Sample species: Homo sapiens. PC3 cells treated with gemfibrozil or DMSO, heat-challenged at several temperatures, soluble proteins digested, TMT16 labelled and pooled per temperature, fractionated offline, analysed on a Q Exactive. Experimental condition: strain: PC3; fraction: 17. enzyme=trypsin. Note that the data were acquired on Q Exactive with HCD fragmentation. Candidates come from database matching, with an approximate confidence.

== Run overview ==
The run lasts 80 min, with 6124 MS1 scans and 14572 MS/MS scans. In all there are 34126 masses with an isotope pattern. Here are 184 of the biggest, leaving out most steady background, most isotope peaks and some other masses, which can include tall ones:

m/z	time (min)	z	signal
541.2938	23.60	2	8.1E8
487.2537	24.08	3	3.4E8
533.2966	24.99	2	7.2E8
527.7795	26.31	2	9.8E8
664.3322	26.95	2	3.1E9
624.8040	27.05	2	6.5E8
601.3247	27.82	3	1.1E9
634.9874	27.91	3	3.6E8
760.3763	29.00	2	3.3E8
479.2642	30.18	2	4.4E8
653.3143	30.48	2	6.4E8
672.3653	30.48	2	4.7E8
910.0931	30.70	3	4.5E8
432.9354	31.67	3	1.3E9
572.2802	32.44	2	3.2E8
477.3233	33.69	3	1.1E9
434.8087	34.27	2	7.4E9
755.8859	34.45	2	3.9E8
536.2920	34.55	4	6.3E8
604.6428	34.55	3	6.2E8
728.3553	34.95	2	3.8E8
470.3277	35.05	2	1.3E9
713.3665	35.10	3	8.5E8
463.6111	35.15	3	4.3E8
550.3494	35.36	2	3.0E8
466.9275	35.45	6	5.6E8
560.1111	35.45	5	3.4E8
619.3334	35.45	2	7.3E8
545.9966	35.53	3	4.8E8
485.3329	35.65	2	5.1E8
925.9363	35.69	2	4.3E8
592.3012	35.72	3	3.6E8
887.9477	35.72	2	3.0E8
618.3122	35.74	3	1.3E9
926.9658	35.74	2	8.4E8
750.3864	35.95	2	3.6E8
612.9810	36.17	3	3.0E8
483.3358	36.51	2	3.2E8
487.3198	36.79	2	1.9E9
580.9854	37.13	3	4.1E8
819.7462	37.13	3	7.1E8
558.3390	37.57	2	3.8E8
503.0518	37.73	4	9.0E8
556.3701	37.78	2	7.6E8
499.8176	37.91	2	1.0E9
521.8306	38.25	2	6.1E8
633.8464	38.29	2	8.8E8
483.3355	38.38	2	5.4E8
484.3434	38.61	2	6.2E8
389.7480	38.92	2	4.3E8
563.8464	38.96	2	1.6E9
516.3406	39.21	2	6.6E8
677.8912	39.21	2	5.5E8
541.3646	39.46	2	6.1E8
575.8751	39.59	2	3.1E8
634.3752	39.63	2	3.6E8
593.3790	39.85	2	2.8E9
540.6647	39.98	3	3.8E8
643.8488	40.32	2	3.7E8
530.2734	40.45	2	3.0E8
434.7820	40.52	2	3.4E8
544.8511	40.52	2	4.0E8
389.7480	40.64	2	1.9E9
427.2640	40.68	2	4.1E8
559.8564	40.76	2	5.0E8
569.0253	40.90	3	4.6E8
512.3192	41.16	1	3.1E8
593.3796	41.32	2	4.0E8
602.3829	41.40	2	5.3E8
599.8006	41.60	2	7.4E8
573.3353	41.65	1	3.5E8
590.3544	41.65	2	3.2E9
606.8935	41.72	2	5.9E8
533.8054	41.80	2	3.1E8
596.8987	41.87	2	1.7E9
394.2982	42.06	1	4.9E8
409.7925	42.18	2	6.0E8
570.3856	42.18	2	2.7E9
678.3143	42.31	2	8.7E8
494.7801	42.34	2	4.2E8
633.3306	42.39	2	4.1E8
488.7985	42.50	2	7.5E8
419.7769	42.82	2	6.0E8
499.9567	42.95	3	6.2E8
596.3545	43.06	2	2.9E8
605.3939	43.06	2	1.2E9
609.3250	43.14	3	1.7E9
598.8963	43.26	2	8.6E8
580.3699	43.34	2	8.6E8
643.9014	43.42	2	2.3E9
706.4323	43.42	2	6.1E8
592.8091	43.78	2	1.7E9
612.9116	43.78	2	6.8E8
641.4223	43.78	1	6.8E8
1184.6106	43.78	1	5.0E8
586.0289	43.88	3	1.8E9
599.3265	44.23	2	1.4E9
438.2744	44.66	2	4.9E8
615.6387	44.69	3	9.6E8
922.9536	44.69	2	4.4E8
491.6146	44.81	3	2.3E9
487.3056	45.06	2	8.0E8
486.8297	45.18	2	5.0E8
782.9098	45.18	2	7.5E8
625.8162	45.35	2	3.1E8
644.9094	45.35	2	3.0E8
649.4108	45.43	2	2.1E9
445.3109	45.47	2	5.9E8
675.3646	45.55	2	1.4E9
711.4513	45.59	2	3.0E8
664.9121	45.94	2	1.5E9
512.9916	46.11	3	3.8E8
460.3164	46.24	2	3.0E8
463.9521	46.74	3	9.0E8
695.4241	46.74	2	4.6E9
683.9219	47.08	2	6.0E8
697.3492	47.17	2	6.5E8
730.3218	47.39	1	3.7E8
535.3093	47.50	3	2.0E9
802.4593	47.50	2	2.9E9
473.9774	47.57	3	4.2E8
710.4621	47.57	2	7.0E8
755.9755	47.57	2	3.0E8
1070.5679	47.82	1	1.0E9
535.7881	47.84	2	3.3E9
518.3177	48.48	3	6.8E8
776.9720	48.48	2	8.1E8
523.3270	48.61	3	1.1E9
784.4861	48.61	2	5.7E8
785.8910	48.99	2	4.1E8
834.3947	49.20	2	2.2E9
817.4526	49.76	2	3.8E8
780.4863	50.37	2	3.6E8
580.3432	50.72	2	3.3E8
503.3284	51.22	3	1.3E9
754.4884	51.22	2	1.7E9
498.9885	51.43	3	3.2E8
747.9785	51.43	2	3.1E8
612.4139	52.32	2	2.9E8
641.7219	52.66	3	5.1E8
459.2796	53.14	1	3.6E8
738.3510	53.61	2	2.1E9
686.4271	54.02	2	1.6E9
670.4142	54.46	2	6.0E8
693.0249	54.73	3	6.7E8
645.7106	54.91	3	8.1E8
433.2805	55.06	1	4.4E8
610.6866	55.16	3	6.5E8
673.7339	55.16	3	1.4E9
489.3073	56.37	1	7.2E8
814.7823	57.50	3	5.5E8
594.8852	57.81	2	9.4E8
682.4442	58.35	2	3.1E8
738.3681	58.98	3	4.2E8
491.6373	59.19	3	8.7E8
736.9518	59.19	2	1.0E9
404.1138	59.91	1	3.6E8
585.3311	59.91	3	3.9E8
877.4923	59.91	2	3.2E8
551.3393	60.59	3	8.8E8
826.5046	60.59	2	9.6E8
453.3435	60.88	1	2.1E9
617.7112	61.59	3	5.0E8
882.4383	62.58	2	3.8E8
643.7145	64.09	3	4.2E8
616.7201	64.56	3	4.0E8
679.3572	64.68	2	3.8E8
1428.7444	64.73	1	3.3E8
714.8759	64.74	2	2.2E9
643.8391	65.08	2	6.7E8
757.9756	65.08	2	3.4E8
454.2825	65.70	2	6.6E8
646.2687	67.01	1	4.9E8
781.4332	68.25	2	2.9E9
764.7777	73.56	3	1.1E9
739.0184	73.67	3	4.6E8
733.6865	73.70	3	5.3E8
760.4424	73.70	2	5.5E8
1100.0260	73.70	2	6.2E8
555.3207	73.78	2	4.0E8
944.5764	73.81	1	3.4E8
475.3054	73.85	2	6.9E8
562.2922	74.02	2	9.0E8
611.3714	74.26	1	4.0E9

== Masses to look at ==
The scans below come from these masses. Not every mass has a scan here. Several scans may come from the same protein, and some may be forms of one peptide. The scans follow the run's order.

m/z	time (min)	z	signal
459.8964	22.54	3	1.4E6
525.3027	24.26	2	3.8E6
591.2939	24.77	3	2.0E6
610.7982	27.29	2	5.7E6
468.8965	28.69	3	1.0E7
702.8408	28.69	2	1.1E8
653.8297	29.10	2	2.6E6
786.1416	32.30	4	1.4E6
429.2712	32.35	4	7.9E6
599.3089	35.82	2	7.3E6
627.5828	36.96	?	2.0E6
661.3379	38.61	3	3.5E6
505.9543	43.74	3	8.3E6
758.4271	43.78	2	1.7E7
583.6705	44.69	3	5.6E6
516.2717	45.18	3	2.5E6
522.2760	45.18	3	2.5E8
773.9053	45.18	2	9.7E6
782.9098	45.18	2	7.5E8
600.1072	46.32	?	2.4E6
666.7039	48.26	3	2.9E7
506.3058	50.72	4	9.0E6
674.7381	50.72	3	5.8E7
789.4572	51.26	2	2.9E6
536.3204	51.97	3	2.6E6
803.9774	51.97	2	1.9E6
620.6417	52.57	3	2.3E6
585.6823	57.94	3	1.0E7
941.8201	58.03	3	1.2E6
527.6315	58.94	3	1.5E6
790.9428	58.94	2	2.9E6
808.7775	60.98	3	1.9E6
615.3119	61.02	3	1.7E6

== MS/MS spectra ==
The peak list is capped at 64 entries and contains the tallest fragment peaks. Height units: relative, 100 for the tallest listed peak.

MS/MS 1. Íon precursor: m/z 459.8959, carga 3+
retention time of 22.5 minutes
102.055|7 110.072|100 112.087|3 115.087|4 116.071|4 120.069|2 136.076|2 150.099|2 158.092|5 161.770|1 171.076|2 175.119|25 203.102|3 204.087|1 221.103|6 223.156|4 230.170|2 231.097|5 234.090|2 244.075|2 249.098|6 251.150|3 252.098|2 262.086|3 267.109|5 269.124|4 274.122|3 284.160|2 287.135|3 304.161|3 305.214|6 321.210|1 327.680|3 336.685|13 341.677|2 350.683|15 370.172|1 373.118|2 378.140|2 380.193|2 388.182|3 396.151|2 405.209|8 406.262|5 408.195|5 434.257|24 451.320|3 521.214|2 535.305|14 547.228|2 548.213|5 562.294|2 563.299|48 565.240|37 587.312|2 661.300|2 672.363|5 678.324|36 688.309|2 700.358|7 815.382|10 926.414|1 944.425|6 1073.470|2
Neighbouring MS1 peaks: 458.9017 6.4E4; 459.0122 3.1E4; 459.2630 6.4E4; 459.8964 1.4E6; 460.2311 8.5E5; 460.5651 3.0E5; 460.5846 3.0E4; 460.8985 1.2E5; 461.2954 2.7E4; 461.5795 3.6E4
Peak labels:
110.072	imm(H)
563.299	b2
565.240	y4
678.324	y5
175.119	y1
434.257	b1
350.683	b3++
535.305	a2
815.382	y6
405.209	y3
700.358	b3
102.055	imm(E)
944.425	y7
305.214	whole tag
249.098	internal EH-H2O
267.109	internal EH
158.092	y1-NH3
548.213	y4-NH3
408.195	y6++
406.262	a1
672.363	a3
231.097	internal TQ[+0.9840]
223.156	internal HL-CO
287.135	y2-NH3
112.087	imm(R-NH3)
251.150	internal HL
274.122	internal LC[+57.0215]
262.086	internal C[+57.0215]T
388.182	y3-NH3
304.161	y2
203.102	internal TQ[+0.9840]-CO
380.193	internal EHL
341.677	b3-H2O++
244.075	internal C[+57.0215]T-H2O
547.228	y4-H2O
661.300	y5-NH3
234.090	internal C[+57.0215]T-CO
926.414	y7-H2O
Top candidate: [+304.2071]-EEHLC[+57.0215]TQ[+0.9840]R - 99%

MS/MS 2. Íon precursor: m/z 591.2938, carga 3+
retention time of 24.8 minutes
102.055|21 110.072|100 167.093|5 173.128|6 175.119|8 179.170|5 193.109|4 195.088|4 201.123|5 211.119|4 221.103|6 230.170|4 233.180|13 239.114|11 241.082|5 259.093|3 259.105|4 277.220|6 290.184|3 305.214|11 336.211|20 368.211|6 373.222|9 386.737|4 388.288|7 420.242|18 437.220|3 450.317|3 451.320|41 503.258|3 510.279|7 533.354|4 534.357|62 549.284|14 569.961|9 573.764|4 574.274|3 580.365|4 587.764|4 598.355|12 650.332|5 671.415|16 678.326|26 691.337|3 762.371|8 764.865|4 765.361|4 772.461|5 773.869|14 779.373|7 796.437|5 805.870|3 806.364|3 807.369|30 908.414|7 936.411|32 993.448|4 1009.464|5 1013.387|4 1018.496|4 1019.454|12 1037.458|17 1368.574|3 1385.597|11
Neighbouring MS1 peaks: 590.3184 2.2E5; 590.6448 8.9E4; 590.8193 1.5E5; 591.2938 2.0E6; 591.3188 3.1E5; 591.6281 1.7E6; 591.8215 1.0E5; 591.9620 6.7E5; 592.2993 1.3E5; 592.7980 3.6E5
Peak labels:
110.072	imm(H)
534.357	y2-CH4SO
451.320	y1
936.411	b5
807.369	b4
678.326	b3
102.055	imm(E)
336.211	y3-CH4SO++
420.242	b1
1037.458	b6
671.415	y3-CH4SO
549.284	b2
1019.454	b6-H2O
598.355	y2
239.114	internal TH
305.214	whole tag
569.961	p-CH4SO+++
908.414	a5
779.373	a4
221.103	internal TH-H2O
368.211	y3++
650.332	a3
241.082	internal EE-H2O
1009.464	a6
772.461	y4-CH4SO
211.119	internal TH-CO
587.764	b7++
259.093	internal EE
Top candidate: [+304.2071]-DEEEETHM[+15.9949]K[+304.2071] - 99%

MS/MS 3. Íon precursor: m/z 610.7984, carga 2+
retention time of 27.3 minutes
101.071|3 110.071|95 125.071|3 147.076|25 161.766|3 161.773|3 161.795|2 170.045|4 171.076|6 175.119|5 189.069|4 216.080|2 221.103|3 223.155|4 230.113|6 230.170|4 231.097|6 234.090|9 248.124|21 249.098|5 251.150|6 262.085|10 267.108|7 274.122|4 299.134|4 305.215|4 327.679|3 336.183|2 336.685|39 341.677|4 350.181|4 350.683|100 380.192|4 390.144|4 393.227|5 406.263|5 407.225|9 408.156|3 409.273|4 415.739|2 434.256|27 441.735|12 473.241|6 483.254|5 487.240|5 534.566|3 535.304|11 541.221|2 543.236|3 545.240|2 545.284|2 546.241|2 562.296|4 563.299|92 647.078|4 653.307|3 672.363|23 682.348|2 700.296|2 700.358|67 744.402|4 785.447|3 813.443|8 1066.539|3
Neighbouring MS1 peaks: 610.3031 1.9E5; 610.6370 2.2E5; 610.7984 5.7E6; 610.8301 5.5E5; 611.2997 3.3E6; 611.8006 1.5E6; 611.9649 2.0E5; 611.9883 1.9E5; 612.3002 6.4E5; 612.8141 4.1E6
Compared with scan 1, the neutral mass is about 157.08 Da lighter. Recurring here: scan 1's b1, b2 and b3. Shifted by that mass: that scan's y2 to 147.076 (y1 here), y3 to 248.124 (y2 here), y4 to 408.156 (y3 here).
Peak labels:
110.071	imm(H)
563.299	b2
700.358	b3
434.256	b1
147.076	y1
672.363	a3
248.124	y2
535.304	a2
262.085	internal C[+57.0215]T
234.090	internal C[+57.0215]T-CO
407.225	b4++
813.443	b4
267.108	internal EH
230.113	y2-H2O
251.150	internal HL
231.097	y2-NH3
487.240	b5++
406.263	a1
249.098	internal EH-H2O
390.144	y3-H2O
274.122	internal LC[+57.0215]
223.155	internal HL-CO
380.192	internal EHL
305.215	whole tag
785.447	a4
101.071	imm(Q)
408.156	y3
545.284	b2-H2O
682.348	b3-H2O
Top candidate: [+304.2071]-EEHLC[+57.0215]TQ - 99%

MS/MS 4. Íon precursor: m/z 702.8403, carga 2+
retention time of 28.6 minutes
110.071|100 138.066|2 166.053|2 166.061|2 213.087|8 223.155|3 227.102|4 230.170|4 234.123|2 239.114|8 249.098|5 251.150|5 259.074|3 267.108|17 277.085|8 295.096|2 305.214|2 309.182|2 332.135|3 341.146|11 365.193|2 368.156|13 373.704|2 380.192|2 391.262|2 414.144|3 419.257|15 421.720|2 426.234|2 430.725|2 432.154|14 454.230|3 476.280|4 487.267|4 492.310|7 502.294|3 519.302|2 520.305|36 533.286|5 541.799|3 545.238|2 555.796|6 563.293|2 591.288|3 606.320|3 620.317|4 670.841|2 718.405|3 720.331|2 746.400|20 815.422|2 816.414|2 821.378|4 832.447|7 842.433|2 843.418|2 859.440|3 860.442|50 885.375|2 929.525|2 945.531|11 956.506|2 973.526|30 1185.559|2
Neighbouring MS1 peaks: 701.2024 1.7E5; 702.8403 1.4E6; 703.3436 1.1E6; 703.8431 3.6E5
Peak labels:
110.071	imm(H)
860.442	b5
520.305	b2
973.526	b6
746.400	b4
267.108	internal HE
419.257	b1
432.154	y3
368.156	y3-CH4SO
341.146	internal PEN
945.531	a6
277.085	y2-H2O
239.114	internal HE-CO
832.447	a5
492.310	a2
555.796	b7++
251.150	internal LH
249.098	internal HE-H2O
227.102	internal PE
620.317	b8++
821.378	y7-CH4SO
454.230	internal PENL
718.405	a4
591.288	internal PENLH
502.294	b2-H2O
414.144	y3-H2O
223.155	internal LH-CO
166.053	y1
380.192	internal LHE
670.841	p-CH4SO++
720.331	internal PENLHE
843.418	b5-NH3
365.193	internal NLH
842.433	b5-H2O
305.214	whole tag
391.262	a1
885.375	y7
295.096	y2
545.238	y4
956.506	b6-NH3
Top candidate: [+304.2071]-NTPENLHEM[+15.9949] - 99%

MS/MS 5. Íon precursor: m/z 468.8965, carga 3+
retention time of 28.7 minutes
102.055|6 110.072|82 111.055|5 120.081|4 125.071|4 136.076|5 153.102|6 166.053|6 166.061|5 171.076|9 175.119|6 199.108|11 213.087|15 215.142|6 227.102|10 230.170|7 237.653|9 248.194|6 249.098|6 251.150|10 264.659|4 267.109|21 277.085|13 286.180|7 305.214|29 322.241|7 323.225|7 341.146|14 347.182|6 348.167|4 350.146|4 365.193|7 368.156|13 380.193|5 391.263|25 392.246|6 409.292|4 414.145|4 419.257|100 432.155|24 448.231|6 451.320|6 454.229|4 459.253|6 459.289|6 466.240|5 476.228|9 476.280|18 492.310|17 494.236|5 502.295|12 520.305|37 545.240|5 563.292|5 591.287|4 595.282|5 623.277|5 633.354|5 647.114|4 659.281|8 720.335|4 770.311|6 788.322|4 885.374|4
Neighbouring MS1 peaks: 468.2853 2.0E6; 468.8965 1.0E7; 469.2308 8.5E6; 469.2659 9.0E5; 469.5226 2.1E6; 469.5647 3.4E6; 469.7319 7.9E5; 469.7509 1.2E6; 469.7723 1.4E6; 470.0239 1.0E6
The same neutral mass as scan 4, in a different charge state and at about the same time. Shared peaks include scan 4's b1, b2, y1, y3, y4 and y7.
Peak labels:
419.257	b1
110.072	imm(H)
520.305	b2
305.214	whole tag
391.263	a1
432.155	y3
267.109	internal HE
492.310	a2
341.146	internal PEN
368.156	y3-CH4SO
277.085	y2-H2O
502.295	b2-H2O
199.108	internal TP
227.102	internal PE
251.150	internal LH
659.281	y5
365.193	internal NLH
102.055	imm(E)
166.053	y1
249.098	internal HE-H2O
770.311	y6-H2O
595.282	y5-CH4SO
545.240	y4
494.236	internal ENLH
380.193	internal LHE
788.322	y6
454.229	internal PENL
414.145	y3-H2O
885.374	y7
591.287	internal PENLH
720.335	internal PENLHE
Top candidate: [+304.2071]-NTPENLHEM[+15.9949] - 99%

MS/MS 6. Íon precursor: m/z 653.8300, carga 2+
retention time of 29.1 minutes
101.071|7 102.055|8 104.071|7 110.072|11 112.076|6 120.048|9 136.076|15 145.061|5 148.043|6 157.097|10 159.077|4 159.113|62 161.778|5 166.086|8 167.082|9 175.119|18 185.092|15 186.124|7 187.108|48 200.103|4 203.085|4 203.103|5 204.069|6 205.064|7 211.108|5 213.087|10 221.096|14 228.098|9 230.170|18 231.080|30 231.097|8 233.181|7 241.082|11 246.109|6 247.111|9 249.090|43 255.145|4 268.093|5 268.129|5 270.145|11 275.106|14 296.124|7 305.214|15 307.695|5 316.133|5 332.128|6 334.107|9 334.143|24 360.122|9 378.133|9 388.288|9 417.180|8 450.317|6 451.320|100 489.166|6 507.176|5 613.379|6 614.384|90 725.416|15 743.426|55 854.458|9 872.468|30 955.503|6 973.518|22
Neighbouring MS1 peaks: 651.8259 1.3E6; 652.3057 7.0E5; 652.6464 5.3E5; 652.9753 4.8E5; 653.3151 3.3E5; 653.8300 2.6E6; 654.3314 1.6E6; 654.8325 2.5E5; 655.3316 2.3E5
Peak labels:
451.320	y1
614.384	y2
159.113	a2
743.426	y3
187.108	b2
249.090	internal M[+15.9949]T
231.080	internal M[+15.9949]T-H2O
872.468	y4
334.143	b3
973.518	y5
136.076	imm(Y)
725.416	y3-H2O
305.214	whole tag
221.096	internal M[+15.9949]T-CO
270.145	b3-CH4SO
213.087	internal TE-H2O
378.133	internal M[+15.9949]TE
360.122	internal M[+15.9949]TE-H2O
854.458	y4-H2O
247.111	internal VM[+15.9949]
102.055	imm(E)
417.180	b4-H2O
231.097	internal TE
955.503	y5-H2O
316.133	b3-H2O
203.103	internal TE-CO
507.176	internal M[+15.9949]TEE
Top candidate: SVM[+15.9949]TEEYK[+304.2071] - 99%

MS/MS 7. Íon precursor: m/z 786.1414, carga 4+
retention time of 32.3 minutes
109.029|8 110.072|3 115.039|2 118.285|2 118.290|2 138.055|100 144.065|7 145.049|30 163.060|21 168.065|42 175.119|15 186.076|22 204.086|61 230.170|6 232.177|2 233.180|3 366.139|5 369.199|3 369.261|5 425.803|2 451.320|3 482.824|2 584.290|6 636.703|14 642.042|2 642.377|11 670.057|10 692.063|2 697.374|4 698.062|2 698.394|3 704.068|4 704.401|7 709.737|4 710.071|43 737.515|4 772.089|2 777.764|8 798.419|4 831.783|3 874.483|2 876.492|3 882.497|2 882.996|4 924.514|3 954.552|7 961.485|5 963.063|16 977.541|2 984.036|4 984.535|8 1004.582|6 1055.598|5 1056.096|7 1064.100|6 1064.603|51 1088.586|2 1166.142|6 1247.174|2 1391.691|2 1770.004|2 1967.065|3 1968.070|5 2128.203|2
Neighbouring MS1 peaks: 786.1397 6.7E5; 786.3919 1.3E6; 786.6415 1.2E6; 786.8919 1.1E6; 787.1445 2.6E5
Peak labels:
138.055	HexNAc fragment
204.086	HexNAc
1064.603	Y1++
710.071	Y1+++
168.065	HexNAc-2H2O
186.076	HexNAc-H2O
963.063	Y0++
175.119	y1
642.377	Y0+++
777.764	Y2+++
144.065	HexNAc fragment
1166.142	Y2++
584.290	y5
366.139	HexHexNAc
961.485	y8
369.261	b1++
697.374	y6
737.515	b1
798.419	y7
831.783	Y3+++
110.072	imm(H)
369.199	y3
1247.174	Y3++
2128.203	Y1
425.803	b2++
482.824	b3++
Top candidate: [+304.2071]-K[+304.2071]LN[+1216.4229]YTLSQGHR - 90%

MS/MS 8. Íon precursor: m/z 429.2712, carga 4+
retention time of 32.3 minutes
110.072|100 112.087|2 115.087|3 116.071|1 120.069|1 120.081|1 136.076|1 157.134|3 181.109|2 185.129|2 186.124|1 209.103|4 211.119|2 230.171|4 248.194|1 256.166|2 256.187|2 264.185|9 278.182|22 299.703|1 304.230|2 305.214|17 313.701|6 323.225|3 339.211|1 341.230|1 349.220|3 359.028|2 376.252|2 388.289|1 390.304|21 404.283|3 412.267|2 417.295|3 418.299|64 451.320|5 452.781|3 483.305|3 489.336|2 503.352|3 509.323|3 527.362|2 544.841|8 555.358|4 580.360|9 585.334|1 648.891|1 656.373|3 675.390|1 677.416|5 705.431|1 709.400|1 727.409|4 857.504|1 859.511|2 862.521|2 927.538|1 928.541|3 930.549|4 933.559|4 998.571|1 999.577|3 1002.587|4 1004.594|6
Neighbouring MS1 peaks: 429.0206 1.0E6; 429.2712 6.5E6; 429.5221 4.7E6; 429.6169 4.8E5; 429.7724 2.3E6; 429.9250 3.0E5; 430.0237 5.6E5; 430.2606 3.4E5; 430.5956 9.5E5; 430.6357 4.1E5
Peak labels:
110.072	imm(H)
418.299	b1
278.182	b2++
390.304	a1
305.214	whole tag
580.360	y2
544.841	y7++
313.701	b3++
677.416	y3
451.320	y1
555.358	b2
209.103	internal HA
349.220	b4++
452.781	y5++
157.134	internal AI-CO
509.323	y6++
181.109	internal HA-CO
185.129	internal AI
412.267	internal AIAR
256.166	internal AAI
112.087	imm(R-NH3)
527.362	a2
339.211	y3++
648.891	y9++
341.230	internal IAR
Top candidate: [+304.2071]-LHAAIARPEK[+304.2071] - 99%

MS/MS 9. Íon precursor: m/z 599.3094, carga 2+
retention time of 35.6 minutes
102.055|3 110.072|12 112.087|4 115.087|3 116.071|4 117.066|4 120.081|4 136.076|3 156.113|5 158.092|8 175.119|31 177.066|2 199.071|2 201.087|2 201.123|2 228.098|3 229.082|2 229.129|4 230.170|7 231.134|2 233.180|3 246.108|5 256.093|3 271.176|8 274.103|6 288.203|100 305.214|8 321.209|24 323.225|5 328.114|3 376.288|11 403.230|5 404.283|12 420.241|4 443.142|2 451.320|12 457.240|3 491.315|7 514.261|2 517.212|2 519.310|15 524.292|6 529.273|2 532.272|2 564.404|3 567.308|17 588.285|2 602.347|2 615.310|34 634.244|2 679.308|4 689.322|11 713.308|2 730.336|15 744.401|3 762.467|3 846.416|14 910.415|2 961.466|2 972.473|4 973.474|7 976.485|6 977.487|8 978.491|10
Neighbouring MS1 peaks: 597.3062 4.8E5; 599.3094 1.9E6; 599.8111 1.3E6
Peak labels:
288.203	y2
615.310	y5-CH4SO
175.119	y1
567.308	p-CH4SO++
519.310	b2
730.336	y6-CH4SO
846.416	b5-CH4SO
404.283	b1
376.288	a1
305.214	whole tag
271.176	y2-NH3
158.092	y1-NH3
491.315	a2
403.230	y3
679.308	y5
112.087	imm(R-NH3)
102.055	imm(E)
532.272	y4
514.261	y4-H2O
910.415	b5
602.347	b3-CH4SO
Top candidate: [+304.2071]-VN[+0.9840]M[+15.9949]EDLR - 99%

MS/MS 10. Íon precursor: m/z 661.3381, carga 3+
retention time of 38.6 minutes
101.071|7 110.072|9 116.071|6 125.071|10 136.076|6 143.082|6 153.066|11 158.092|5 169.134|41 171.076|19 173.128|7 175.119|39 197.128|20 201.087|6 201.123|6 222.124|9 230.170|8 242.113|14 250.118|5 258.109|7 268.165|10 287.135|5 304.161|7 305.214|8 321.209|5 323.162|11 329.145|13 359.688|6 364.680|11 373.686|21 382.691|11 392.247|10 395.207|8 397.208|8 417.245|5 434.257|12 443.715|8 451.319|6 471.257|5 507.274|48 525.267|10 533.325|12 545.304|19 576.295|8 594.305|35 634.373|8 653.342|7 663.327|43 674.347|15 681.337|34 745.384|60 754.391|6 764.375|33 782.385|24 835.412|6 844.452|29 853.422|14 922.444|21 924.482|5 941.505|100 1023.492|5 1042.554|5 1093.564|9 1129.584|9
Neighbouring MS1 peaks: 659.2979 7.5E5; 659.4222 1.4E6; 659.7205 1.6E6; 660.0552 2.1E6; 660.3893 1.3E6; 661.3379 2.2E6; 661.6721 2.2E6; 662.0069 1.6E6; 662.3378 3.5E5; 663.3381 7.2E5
Peak labels:
941.505	y8
745.384	y6
507.274	b2
663.327	b4-H2O
169.134	internal PV-CO
175.119	y1
594.305	b3
681.337	b4
764.375	b5-H2O
844.452	y7
782.385	b5
922.444	b7-H2O
197.128	internal PV
545.304	y4
674.347	y5
853.422	b6
329.145	internal AEQ
364.680	y6-NH3++
525.267	internal PVAEQ
392.247	b1
268.165	internal PVA
1129.584	y10
305.214	whole tag
397.208	internal PVAE
576.295	b3-H2O
653.342	a4
101.071	imm(Q)
258.109	internal EQ
304.161	y2
201.087	internal AE
754.391	a5
835.412	b6-H2O
287.135	y2-NH3
417.245	y3
471.257	y8++
1042.554	y9
158.092	y1-NH3
924.482	y8-NH3
1023.492	b8-H2O
Top candidate: [+304.2071]-SDSSTASTPVAEQIER - 99%

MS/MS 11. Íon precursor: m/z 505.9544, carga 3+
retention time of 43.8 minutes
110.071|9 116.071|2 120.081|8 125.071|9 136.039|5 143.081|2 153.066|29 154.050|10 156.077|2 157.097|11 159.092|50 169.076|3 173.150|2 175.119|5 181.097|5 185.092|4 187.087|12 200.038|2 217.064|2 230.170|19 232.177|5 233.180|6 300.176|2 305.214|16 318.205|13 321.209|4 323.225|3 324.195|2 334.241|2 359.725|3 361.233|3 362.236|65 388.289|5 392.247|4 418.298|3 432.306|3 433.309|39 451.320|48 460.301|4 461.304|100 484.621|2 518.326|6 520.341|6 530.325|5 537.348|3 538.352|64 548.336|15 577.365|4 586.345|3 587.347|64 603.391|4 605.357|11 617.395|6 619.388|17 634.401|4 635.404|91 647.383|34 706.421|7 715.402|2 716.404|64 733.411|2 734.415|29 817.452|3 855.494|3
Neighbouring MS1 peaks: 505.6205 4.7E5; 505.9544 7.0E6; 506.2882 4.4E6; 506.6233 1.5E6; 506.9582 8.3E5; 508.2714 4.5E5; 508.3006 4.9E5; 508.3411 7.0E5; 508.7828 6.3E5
Peak labels:
461.304	b2
635.404	y3
362.236	b1
716.404	b4-H2O
538.352	y2
159.092	imm(W)
451.320	y1
433.309	a2
647.383	b3
734.415	b4
619.388	a3
305.214	whole tag
318.205	y3++
157.097	internal PS-CO
706.421	a4
520.341	y2-H2O
617.395	y3-H2O
185.092	internal PS
817.452	b5-CH4SO
484.621	p-CH4SO+++
334.241	a1
Top candidate: [+304.2071]-GVWSM[+15.9949]PSK[+304.2071] - 99%

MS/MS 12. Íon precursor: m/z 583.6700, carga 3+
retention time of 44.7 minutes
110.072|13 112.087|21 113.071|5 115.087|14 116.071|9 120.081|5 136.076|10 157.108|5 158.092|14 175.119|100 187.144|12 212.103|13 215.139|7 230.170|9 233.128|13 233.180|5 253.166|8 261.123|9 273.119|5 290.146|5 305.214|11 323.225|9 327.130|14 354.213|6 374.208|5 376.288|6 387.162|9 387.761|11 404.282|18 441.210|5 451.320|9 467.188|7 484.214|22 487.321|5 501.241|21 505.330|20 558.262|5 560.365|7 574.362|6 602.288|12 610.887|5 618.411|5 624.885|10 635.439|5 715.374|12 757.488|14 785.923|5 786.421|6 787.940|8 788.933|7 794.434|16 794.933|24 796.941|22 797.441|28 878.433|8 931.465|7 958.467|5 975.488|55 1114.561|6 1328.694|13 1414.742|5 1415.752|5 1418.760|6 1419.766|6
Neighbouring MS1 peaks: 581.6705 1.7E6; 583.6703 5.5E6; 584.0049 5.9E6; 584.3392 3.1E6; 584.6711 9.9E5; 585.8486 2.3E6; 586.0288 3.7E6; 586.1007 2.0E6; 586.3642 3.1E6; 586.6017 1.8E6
Peak labels:
175.119	y1
975.488	y8
484.214	y4-NH3
501.241	y4
112.087	imm(R-NH3)
505.330	b2
404.282	b1
757.488	b4-NH3
158.092	y1-NH3
327.130	internal PND
212.103	internal PN
233.128	internal PY-CO
1328.694	y11-NH3
602.288	y5
715.374	y6
187.144	internal TL-CO
305.214	whole tag
387.761	b4++
624.885	b8++
136.076	imm(Y)
261.123	internal PY
387.162	y3-NH3
878.433	y7
787.940	b11++
215.139	internal TL
574.362	b7++
1114.561	y9-NH3
376.288	a1
157.108	y1-H2O
487.321	b2-H2O
290.146	y2
958.467	y8-NH3
374.208	internal PYL
618.411	b3
273.119	y2-NH3
Top candidate: [+304.2071]-VTLRPYLTPNDR - 99%

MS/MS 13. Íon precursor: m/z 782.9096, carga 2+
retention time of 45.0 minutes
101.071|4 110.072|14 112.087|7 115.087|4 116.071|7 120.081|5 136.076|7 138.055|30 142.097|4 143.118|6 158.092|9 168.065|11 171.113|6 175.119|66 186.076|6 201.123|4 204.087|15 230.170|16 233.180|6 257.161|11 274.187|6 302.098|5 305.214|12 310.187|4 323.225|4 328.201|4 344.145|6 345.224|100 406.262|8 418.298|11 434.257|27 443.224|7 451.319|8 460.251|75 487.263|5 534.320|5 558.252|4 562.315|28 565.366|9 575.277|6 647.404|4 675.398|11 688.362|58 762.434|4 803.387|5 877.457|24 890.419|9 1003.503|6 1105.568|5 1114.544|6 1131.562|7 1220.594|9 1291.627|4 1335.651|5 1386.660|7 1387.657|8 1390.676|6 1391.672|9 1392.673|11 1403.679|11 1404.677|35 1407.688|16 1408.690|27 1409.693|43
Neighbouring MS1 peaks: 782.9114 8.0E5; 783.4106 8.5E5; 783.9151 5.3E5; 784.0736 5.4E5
Peak labels:
345.224	y3
460.251	y4
175.119	y1
688.362	y6
562.315	b2
434.257	b1
877.457	b5
305.214	whole tag
257.161	y2-NH3
675.398	b3
890.419	y8
158.092	y1-NH3
1220.594	b8
406.262	a1
1131.562	y10
443.224	y4-NH3
112.087	imm(R-NH3)
143.118	internal AV-CO
1003.503	y9
575.277	y5
274.187	y2
171.113	internal AV
344.145	internal DID
1114.544	y10-NH3
1105.568	b7
803.387	y7
534.320	a2
302.098	internal DDA
647.404	a3
558.252	y5-NH3
101.071	imm(Q)
201.123	internal IS
762.434	b4
1291.627	b9
328.201	y3-NH3
Top candidate: [+304.2071]-EQISDIDDAVR - 99%

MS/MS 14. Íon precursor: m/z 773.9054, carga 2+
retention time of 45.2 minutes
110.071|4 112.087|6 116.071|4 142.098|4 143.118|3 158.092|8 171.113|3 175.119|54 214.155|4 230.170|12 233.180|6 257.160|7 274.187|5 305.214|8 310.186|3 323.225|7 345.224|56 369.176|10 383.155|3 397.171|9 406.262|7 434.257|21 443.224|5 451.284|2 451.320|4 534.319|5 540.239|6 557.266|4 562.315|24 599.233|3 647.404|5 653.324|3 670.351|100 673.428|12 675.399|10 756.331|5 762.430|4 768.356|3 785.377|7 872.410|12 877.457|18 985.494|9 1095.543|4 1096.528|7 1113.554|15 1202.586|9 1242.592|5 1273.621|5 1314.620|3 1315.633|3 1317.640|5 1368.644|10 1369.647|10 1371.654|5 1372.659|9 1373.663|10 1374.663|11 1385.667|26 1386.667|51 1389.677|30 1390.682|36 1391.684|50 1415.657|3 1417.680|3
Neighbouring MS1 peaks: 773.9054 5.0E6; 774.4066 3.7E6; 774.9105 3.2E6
Relative to scan 13, this peptide measures about 18.01 Da lighter. Shared peaks include scan 13's b1, b2, b3, b4, b5, y1, y2 and y3. Shifted by that mass: that scan's b8 to 1202.586, b9 to 1273.621, y5 to 557.266, y6 to 670.351, y7 to 785.377.
Peak labels:
670.351	y6
345.224	y3
175.119	y1
562.315	b2
434.257	b1
877.457	b5
1113.554	y10
872.410	y8
675.399	b3
1202.586	b8
985.494	y9
397.171	internal ID[-18.0106]DA
158.092	y1-NH3
305.214	whole tag
785.377	y7
257.160	y2-NH3
406.262	a1
1096.528	y10-NH3
540.239	y5-NH3
112.087	imm(R-NH3)
274.187	y2
1273.621	b9
443.224	y4-NH3
534.319	a2
647.404	a3
762.430	b4
1095.543	y10-H2O
557.266	y5
171.113	internal AV
768.356	y7-NH3
383.155	internal D[-18.0106]DAV
143.118	internal AV-CO
653.324	y6-NH3
Top candidate: [+304.2071]-EQISDID[-18.0106]DAVR - 80%; or [+304.2071]-EQISDIDD[-18.0106]AVR - 5%

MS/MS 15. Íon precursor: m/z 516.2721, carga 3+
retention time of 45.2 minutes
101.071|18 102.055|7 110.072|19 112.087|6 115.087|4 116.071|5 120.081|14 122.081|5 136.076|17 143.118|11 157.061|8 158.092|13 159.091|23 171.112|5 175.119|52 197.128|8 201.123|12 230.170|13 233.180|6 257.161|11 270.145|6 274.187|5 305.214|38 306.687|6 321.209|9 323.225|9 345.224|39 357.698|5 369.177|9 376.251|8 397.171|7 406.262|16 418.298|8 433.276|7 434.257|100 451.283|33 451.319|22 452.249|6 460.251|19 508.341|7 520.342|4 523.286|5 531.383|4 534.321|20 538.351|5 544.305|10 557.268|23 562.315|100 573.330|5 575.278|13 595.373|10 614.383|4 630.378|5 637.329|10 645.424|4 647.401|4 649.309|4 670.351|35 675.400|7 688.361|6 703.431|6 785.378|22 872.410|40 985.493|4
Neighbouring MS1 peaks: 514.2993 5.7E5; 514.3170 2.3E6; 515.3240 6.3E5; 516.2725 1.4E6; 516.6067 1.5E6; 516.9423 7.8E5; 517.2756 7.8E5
Peak labels: -
Top candidate: none found

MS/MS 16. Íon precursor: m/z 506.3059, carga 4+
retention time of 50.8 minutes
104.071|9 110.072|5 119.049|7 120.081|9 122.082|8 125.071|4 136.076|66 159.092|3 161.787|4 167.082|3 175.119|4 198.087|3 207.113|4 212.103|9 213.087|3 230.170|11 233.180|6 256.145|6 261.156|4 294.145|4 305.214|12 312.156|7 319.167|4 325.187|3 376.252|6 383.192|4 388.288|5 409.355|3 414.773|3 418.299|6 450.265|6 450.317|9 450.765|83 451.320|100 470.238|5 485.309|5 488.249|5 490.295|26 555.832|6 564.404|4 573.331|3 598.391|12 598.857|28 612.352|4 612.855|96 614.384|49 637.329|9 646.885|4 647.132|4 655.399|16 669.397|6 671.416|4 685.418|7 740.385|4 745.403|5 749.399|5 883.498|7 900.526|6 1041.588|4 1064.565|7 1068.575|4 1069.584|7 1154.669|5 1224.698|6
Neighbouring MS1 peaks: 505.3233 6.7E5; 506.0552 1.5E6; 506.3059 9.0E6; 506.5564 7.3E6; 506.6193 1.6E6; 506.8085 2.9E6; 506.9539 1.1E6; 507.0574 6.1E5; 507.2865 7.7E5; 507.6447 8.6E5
Peak labels:
451.320	y1
612.855	b8++
450.765	b5++
136.076	imm(Y)
614.384	y2
305.214	whole tag
212.103	internal PN
685.418	y3
883.498	b5-NH3
418.299	b1
1224.698	b8
555.832	b7++
669.397	b9++
900.526	b5
671.416	b3-NH3
325.187	internal LPN
213.087	internal PD
Top candidate: [+304.2071]-LNRPDLPNLAYK[+304.2071] - 99%

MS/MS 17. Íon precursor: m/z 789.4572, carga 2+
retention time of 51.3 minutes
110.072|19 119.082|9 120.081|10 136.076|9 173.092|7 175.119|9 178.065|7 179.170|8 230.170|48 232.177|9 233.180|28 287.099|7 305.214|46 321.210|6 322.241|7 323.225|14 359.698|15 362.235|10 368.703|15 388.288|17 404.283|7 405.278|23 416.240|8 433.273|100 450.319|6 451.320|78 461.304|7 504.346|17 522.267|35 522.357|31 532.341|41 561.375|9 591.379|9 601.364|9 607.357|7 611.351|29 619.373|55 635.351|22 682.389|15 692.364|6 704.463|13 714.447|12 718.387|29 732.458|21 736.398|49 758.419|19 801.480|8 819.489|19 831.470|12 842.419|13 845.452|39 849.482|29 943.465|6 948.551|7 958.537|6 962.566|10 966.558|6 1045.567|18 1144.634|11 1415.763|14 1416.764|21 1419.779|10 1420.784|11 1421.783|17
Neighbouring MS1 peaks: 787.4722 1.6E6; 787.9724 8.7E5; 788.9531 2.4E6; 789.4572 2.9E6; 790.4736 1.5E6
Peak labels:
433.273	b1
451.320	y1
619.373	b3
305.214	whole tag
532.341	b2
845.452	y4
611.351	y2
405.278	a1
732.458	b4
819.489	b5
758.419	y3
1045.567	y6
504.346	a2
704.463	a4
714.447	b4-H2O
1144.634	y7
120.081	imm(F)
601.364	b3-H2O
591.379	a3
801.480	b5-H2O
948.551	b6-H2O
966.558	b6
958.537	y5
Top candidate: [+304.2071]-QVSISFC[+57.0215]K[+304.2071] as its M+1 isotope - 99%

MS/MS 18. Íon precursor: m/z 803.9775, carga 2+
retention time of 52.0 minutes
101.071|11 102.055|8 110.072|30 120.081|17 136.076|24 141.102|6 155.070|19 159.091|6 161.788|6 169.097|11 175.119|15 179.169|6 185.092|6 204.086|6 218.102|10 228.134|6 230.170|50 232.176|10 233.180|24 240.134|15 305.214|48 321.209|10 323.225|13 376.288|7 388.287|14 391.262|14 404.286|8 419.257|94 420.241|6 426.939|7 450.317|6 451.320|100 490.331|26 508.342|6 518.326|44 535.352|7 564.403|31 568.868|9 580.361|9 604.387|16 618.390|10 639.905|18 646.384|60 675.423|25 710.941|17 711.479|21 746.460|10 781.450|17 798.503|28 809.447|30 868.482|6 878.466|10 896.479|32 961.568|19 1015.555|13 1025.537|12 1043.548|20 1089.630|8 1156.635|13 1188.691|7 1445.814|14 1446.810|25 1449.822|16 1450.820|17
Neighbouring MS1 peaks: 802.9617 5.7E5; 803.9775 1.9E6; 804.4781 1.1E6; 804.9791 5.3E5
Peak labels:
451.320	y1
419.257	b1
646.384	b3
305.214	whole tag
518.326	b2
896.479	b5
564.403	y2
809.447	b4
798.503	y4
490.331	a2
136.076	imm(Y)
711.479	y3
1043.548	b6
961.568	y5
781.450	a4
120.081	imm(F)
391.262	a1
1015.555	a6
1156.635	b7
1025.537	b6-H2O
101.071	imm(Q)
878.466	b5-H2O
618.390	a3
1089.630	y6
1188.691	y7
868.482	a5
228.134	internal VQ
Top candidate: [+304.2071]-NVQYSFIK[+304.2071] - 99%

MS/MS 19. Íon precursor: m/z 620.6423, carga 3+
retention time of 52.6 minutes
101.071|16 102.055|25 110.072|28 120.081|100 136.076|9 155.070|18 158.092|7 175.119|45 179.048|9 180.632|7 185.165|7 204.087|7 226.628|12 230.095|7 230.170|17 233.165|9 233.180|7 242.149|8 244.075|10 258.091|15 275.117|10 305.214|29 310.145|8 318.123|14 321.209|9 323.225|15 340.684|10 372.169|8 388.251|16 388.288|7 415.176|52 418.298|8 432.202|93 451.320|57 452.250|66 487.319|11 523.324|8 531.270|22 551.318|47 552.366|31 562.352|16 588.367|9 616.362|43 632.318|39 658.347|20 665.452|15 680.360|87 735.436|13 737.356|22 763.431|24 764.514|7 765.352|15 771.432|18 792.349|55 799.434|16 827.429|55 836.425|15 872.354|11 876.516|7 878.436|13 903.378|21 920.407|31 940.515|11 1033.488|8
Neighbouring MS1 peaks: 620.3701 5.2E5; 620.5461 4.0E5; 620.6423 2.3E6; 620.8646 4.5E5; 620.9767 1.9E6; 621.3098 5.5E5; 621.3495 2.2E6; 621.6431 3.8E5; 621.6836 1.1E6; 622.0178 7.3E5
Peak labels:
120.081	imm(F)
432.202	y3
680.360	b3
452.250	b1
827.429	b4
792.349	y6
415.176	y3-NH3
551.318	b2
175.119	y1
616.362	b3-CH4SO
632.318	y5
920.407	y7
305.214	whole tag
102.055	imm(E)
763.431	b4-CH4SO
531.270	y4
903.378	y7-NH3
101.071	imm(Q)
799.434	a4
258.091	internal PC[+57.0215]
318.123	y2-NH3
487.319	b2-CH4SO
940.515	b5
242.149	internal LQ
523.324	a2
1033.488	y8
158.092	y1-NH3
230.095	internal PC[+57.0215]-CO
876.516	b5-CH4SO
Top candidate: [+304.2071]-M[+15.9949]VEFLQC[+57.0215]TVPC[+57.0215]R - 99%

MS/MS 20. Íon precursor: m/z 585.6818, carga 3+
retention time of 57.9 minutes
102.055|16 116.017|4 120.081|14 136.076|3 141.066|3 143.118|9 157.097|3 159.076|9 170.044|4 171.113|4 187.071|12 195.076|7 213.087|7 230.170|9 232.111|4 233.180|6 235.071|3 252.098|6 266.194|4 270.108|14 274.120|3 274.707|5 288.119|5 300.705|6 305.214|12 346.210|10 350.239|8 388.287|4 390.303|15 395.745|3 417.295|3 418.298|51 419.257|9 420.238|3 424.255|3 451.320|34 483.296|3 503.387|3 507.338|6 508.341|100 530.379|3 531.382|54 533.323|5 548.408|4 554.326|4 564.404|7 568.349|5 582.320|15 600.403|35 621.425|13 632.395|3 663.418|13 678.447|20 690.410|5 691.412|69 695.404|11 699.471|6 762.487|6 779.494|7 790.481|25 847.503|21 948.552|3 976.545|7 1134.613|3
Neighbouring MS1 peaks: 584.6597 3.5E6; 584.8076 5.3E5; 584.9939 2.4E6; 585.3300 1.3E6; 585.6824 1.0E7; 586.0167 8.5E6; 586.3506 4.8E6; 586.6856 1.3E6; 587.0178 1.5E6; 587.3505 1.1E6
Peak labels:
508.341	y2
691.412	b3
531.382	b2
418.298	b1
451.320	y1
790.481	b4
847.503	b5
678.447	y4
102.055	imm(E)
390.303	a1
270.108	internal GET-H2O
663.418	a3
621.425	y3
305.214	whole tag
187.071	internal GE
159.076	internal TG
143.118	internal GI-CO
779.494	y5
976.545	b6
762.487	a4
288.119	internal GET
171.113	internal GI
157.097	internal VG
1134.613	b8
141.066	internal TG-H2O
948.552	a6
503.387	a2
274.120	internal LC[+57.0215]
Top candidate: [+304.2071]-ILC[+57.0215]VGETGIGK[+304.2071] - 50%; or [+304.2071]-ILC[+57.0215]VGETGLGK[+304.2071] - 50%

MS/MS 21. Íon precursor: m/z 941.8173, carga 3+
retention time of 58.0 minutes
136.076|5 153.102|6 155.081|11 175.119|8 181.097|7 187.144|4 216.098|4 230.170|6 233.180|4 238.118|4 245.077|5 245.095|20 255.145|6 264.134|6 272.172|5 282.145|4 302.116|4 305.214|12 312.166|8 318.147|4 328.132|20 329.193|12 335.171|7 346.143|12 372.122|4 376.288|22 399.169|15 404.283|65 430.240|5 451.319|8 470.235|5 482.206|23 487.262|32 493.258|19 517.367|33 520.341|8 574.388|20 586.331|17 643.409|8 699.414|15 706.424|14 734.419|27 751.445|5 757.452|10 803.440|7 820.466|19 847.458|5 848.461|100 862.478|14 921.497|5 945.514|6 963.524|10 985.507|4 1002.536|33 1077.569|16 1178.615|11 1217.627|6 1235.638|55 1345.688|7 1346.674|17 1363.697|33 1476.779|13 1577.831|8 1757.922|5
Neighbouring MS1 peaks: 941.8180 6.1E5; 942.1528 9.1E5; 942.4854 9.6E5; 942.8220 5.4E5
Peak labels:
848.461	b5
404.283	b1
1235.638	y12
1363.697	y13
517.367	b2
1002.536	b7
487.262	y5
734.419	b4
376.288	a1
245.095	internal PM[+15.9949]
574.388	b3
328.132	internal PM[+15.9949]T-H2O
820.466	a5
586.331	y6
1346.674	y13-NH3
1077.569	y10
399.169	internal PGPM[+15.9949]
699.414	y7
862.478	y8
706.424	a4
1476.779	y14
346.143	internal PM[+15.9949]T
329.193	y3
305.214	whole tag
155.081	internal PG
1178.615	y11
963.524	y9
175.119	y1
312.166	y3-NH3
1577.831	y15
1345.688	y13-H2O
255.145	y2-NH3
945.514	b6
1217.627	y12-H2O
470.235	y5-NH3
430.240	y4
136.076	imm(Y)
1757.922	y17-CH4SO
272.172	y2
985.507	b7-NH3
216.098	internal TN
302.116	internal GPM[+15.9949]
Top candidate: [+304.2071]-VLGC[+57.0215]NPGPM[+15.9949]TLQGTNTYLVGTGPR - 99%

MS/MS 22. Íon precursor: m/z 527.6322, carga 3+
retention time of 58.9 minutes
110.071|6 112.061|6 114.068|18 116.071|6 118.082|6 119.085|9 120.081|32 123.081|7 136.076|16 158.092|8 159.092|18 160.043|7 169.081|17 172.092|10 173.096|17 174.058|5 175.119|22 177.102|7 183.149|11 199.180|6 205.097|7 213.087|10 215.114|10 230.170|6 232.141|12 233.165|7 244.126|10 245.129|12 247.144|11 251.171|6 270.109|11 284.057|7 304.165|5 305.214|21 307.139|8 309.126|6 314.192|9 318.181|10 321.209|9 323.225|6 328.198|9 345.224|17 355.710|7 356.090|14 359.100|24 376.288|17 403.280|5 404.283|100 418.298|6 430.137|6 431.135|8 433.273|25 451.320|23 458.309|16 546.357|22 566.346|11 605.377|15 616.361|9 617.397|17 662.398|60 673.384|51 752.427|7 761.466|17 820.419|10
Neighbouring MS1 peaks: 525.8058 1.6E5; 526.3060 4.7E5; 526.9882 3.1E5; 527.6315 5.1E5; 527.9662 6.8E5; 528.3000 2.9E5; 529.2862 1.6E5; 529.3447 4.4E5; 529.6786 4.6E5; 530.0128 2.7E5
Peak labels:
404.283	b1
662.398	y6
673.384	b4
120.081	imm(F)
175.119	y1
305.214	whole tag
376.288	a1
761.466	y7
345.224	y3
458.309	y4
605.377	y5
232.141	y2
270.109	internal PDG
820.419	b5
318.181	internal GFI
213.087	internal PD
215.114	y2-NH3
328.198	y3-NH3
616.361	b3
158.092	y1-NH3
177.102	internal GF-CO
205.097	internal GF
304.165	internal VGF
Top candidate: [+304.2071]-VPDGM[+15.9949]VGFIIGR - 99%

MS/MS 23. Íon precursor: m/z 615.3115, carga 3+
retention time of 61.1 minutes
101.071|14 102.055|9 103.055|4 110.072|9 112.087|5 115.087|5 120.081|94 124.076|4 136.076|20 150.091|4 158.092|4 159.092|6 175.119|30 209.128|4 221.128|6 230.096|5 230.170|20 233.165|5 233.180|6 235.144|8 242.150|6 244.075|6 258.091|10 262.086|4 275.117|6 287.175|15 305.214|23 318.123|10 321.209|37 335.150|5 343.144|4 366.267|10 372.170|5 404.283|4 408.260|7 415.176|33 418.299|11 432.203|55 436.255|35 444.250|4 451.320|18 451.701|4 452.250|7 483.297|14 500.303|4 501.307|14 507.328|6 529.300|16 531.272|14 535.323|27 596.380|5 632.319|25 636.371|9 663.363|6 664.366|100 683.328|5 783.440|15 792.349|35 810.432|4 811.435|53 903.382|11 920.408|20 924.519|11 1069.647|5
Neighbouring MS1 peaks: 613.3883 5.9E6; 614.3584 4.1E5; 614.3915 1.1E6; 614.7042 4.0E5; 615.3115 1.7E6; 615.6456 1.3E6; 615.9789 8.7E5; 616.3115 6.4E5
Relative to scan 19, this peptide measures about 15.99 Da lighter. The peaks in common include that scan's y1, y3, y4, y5, y6 and y7. Shifted by that mass: scan 19's b1 to 436.255, b2 to 535.323, b3 to 664.366, b4 to 811.435, b5 to 924.519.
Peak labels:
664.366	b3
120.081	imm(F)
432.203	y3
811.435	b4
792.349	y6
436.255	b1
415.176	y3-NH3
175.119	y1
535.323	b2
632.319	y5
305.214	whole tag
920.408	y7
783.440	a4
101.071	imm(Q)
531.272	y4
903.382	y7-NH3
924.519	b5
318.123	y2-NH3
258.091	internal PC[+57.0215]
636.371	a3
102.055	imm(E)
408.260	a1
242.150	internal LQ
244.075	internal C[+57.0215]T-H2O
507.328	a2
112.087	imm(R-NH3)
335.150	y2
230.096	internal PC[+57.0215]-CO
262.086	internal C[+57.0215]T
451.701	y7-H2O++
158.092	y1-NH3
Top candidate: [+304.2071]-MVEFLQC[+57.0215]TVPC[+57.0215]R - 99%

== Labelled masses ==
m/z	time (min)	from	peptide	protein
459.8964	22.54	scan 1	[+304.2071]-EEHLC[+57.0215]TQ[+0.9840]R	TPM3
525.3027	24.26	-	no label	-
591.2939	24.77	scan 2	[+304.2071]-DEEEETHM[+15.9949]K[+304.2071]	DBN1
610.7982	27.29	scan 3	[+304.2071]-EEHLC[+57.0215]TQ	TPM3
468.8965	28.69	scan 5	[+304.2071]-NTPENLHEM[+15.9949]	LACTB2
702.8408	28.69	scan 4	[+304.2071]-NTPENLHEM[+15.9949]	LACTB2
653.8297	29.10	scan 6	SVM[+15.9949]TEEYK[+304.2071]	FUBP1
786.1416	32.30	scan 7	[+304.2071]-K[+304.2071]LN[+1216.4229]YTLSQGHR	ANPEP
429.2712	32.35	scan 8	[+304.2071]-LHAAIARPEK[+304.2071]	ABHD10
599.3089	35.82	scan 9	[+304.2071]-VN[+0.9840]M[+15.9949]EDLR	SEPTIN6 (or a close relative)
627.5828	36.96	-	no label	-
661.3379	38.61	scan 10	[+304.2071]-SDSSTASTPVAEQIER	DBN1
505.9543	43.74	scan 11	[+304.2071]-GVWSM[+15.9949]PSK[+304.2071]	ABHD10
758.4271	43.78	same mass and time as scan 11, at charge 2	[+304.2071]-GVWSM[+15.9949]PSK[+304.2071]	ABHD10
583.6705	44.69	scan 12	[+304.2071]-VTLRPYLTPNDR	ANPEP
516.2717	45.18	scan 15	no label	-
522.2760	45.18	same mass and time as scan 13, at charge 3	[+304.2071]-EQISDIDDAVR	SUB1
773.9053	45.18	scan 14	[+304.2071]-EQISDID[-18.0106]DAVR (site uncertain)	SUB1
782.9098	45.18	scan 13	[+304.2071]-EQISDIDDAVR	SUB1
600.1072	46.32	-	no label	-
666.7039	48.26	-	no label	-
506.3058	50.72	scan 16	[+304.2071]-LNRPDLPNLAYK[+304.2071]	ABHD10
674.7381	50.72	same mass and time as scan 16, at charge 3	[+304.2071]-LNRPDLPNLAYK[+304.2071]	ABHD10
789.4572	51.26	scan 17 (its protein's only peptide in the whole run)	[+304.2071]-QVSISFC[+57.0215]K[+304.2071] as its M+1 isotope	NMD3 (rests on one peptide)
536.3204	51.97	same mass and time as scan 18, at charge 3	[+304.2071]-NVQYSFIK[+304.2071]	ABHD10
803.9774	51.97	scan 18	[+304.2071]-NVQYSFIK[+304.2071]	ABHD10
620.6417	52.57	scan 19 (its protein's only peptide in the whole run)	[+304.2071]-M[+15.9949]VEFLQC[+57.0215]TVPC[+57.0215]R	NMD3 (rests on one peptide)
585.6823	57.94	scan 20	[+304.2071]-ILC[+57.0215]VGETGIGK[+304.2071] (I or L uncertain)	SEPTIN6 (or a close relative)
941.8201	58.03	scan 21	[+304.2071]-VLGC[+57.0215]NPGPM[+15.9949]TLQGTNTYLVGTGPR	LACTB2
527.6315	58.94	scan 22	[+304.2071]-VPDGM[+15.9949]VGFIIGR	FUBP1
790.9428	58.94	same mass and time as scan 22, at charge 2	[+304.2071]-VPDGM[+15.9949]VGFIIGR	FUBP1
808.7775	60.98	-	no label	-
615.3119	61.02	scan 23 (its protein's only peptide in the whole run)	[+304.2071]-MVEFLQC[+57.0215]TVPC[+57.0215]R	NMD3 (rests on one peptide)

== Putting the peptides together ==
- Scans 1 and 3: 2 peptides of Isoform 2 of Tropomyosin alpha-3 chain (TPM3, P06753-2). These scans cover residues 229-236 of its 248 residues.
- Scans 2 and 10: 2 peptides of Drebrin (DBN1, Q16643). These scans cover residues 262-270 and 339-354 of its 649 residues.
- Scans 4, 5 and 21: 2 peptides of Endoribonuclease LACTB2 (LACTB2, Q53H82). These scans cover residues 18-41 and 248-256 of its 288 residues.
- Scans 6 and 22: 2 peptides of Far upstream element-binding protein 1 (FUBP1, Q96AE4). These scans cover residues 99-118 of its 644 residues.
- Scans 7 and 12: 2 peptides of Aminopeptidase N (ANPEP, P15144). These scans cover residues 87-98 and 126-136 of its 967 residues.
- Scans 8, 11, 16 and 18: 4 peptides of Palmitoyl-protein thioesterase ABHD10, mitochondrial (ABHD10, Q9NUJ1). These scans cover residues 58-69, 159-168, 201-208 and 216-223 of its 306 residues.
- Scans 9 and 20: 2 peptides of Septin-6 (SEPTIN6, Q14141). These scans cover residues 45-55 and 281-287 of its 434 residues. Each could also come from a close relative.
- Scans 17, 19 and 23: 2 peptides of 60S ribosomal export protein NMD3 (NMD3, Q96D46). These scans cover residues 49-56 and 208-219 of its 503 residues.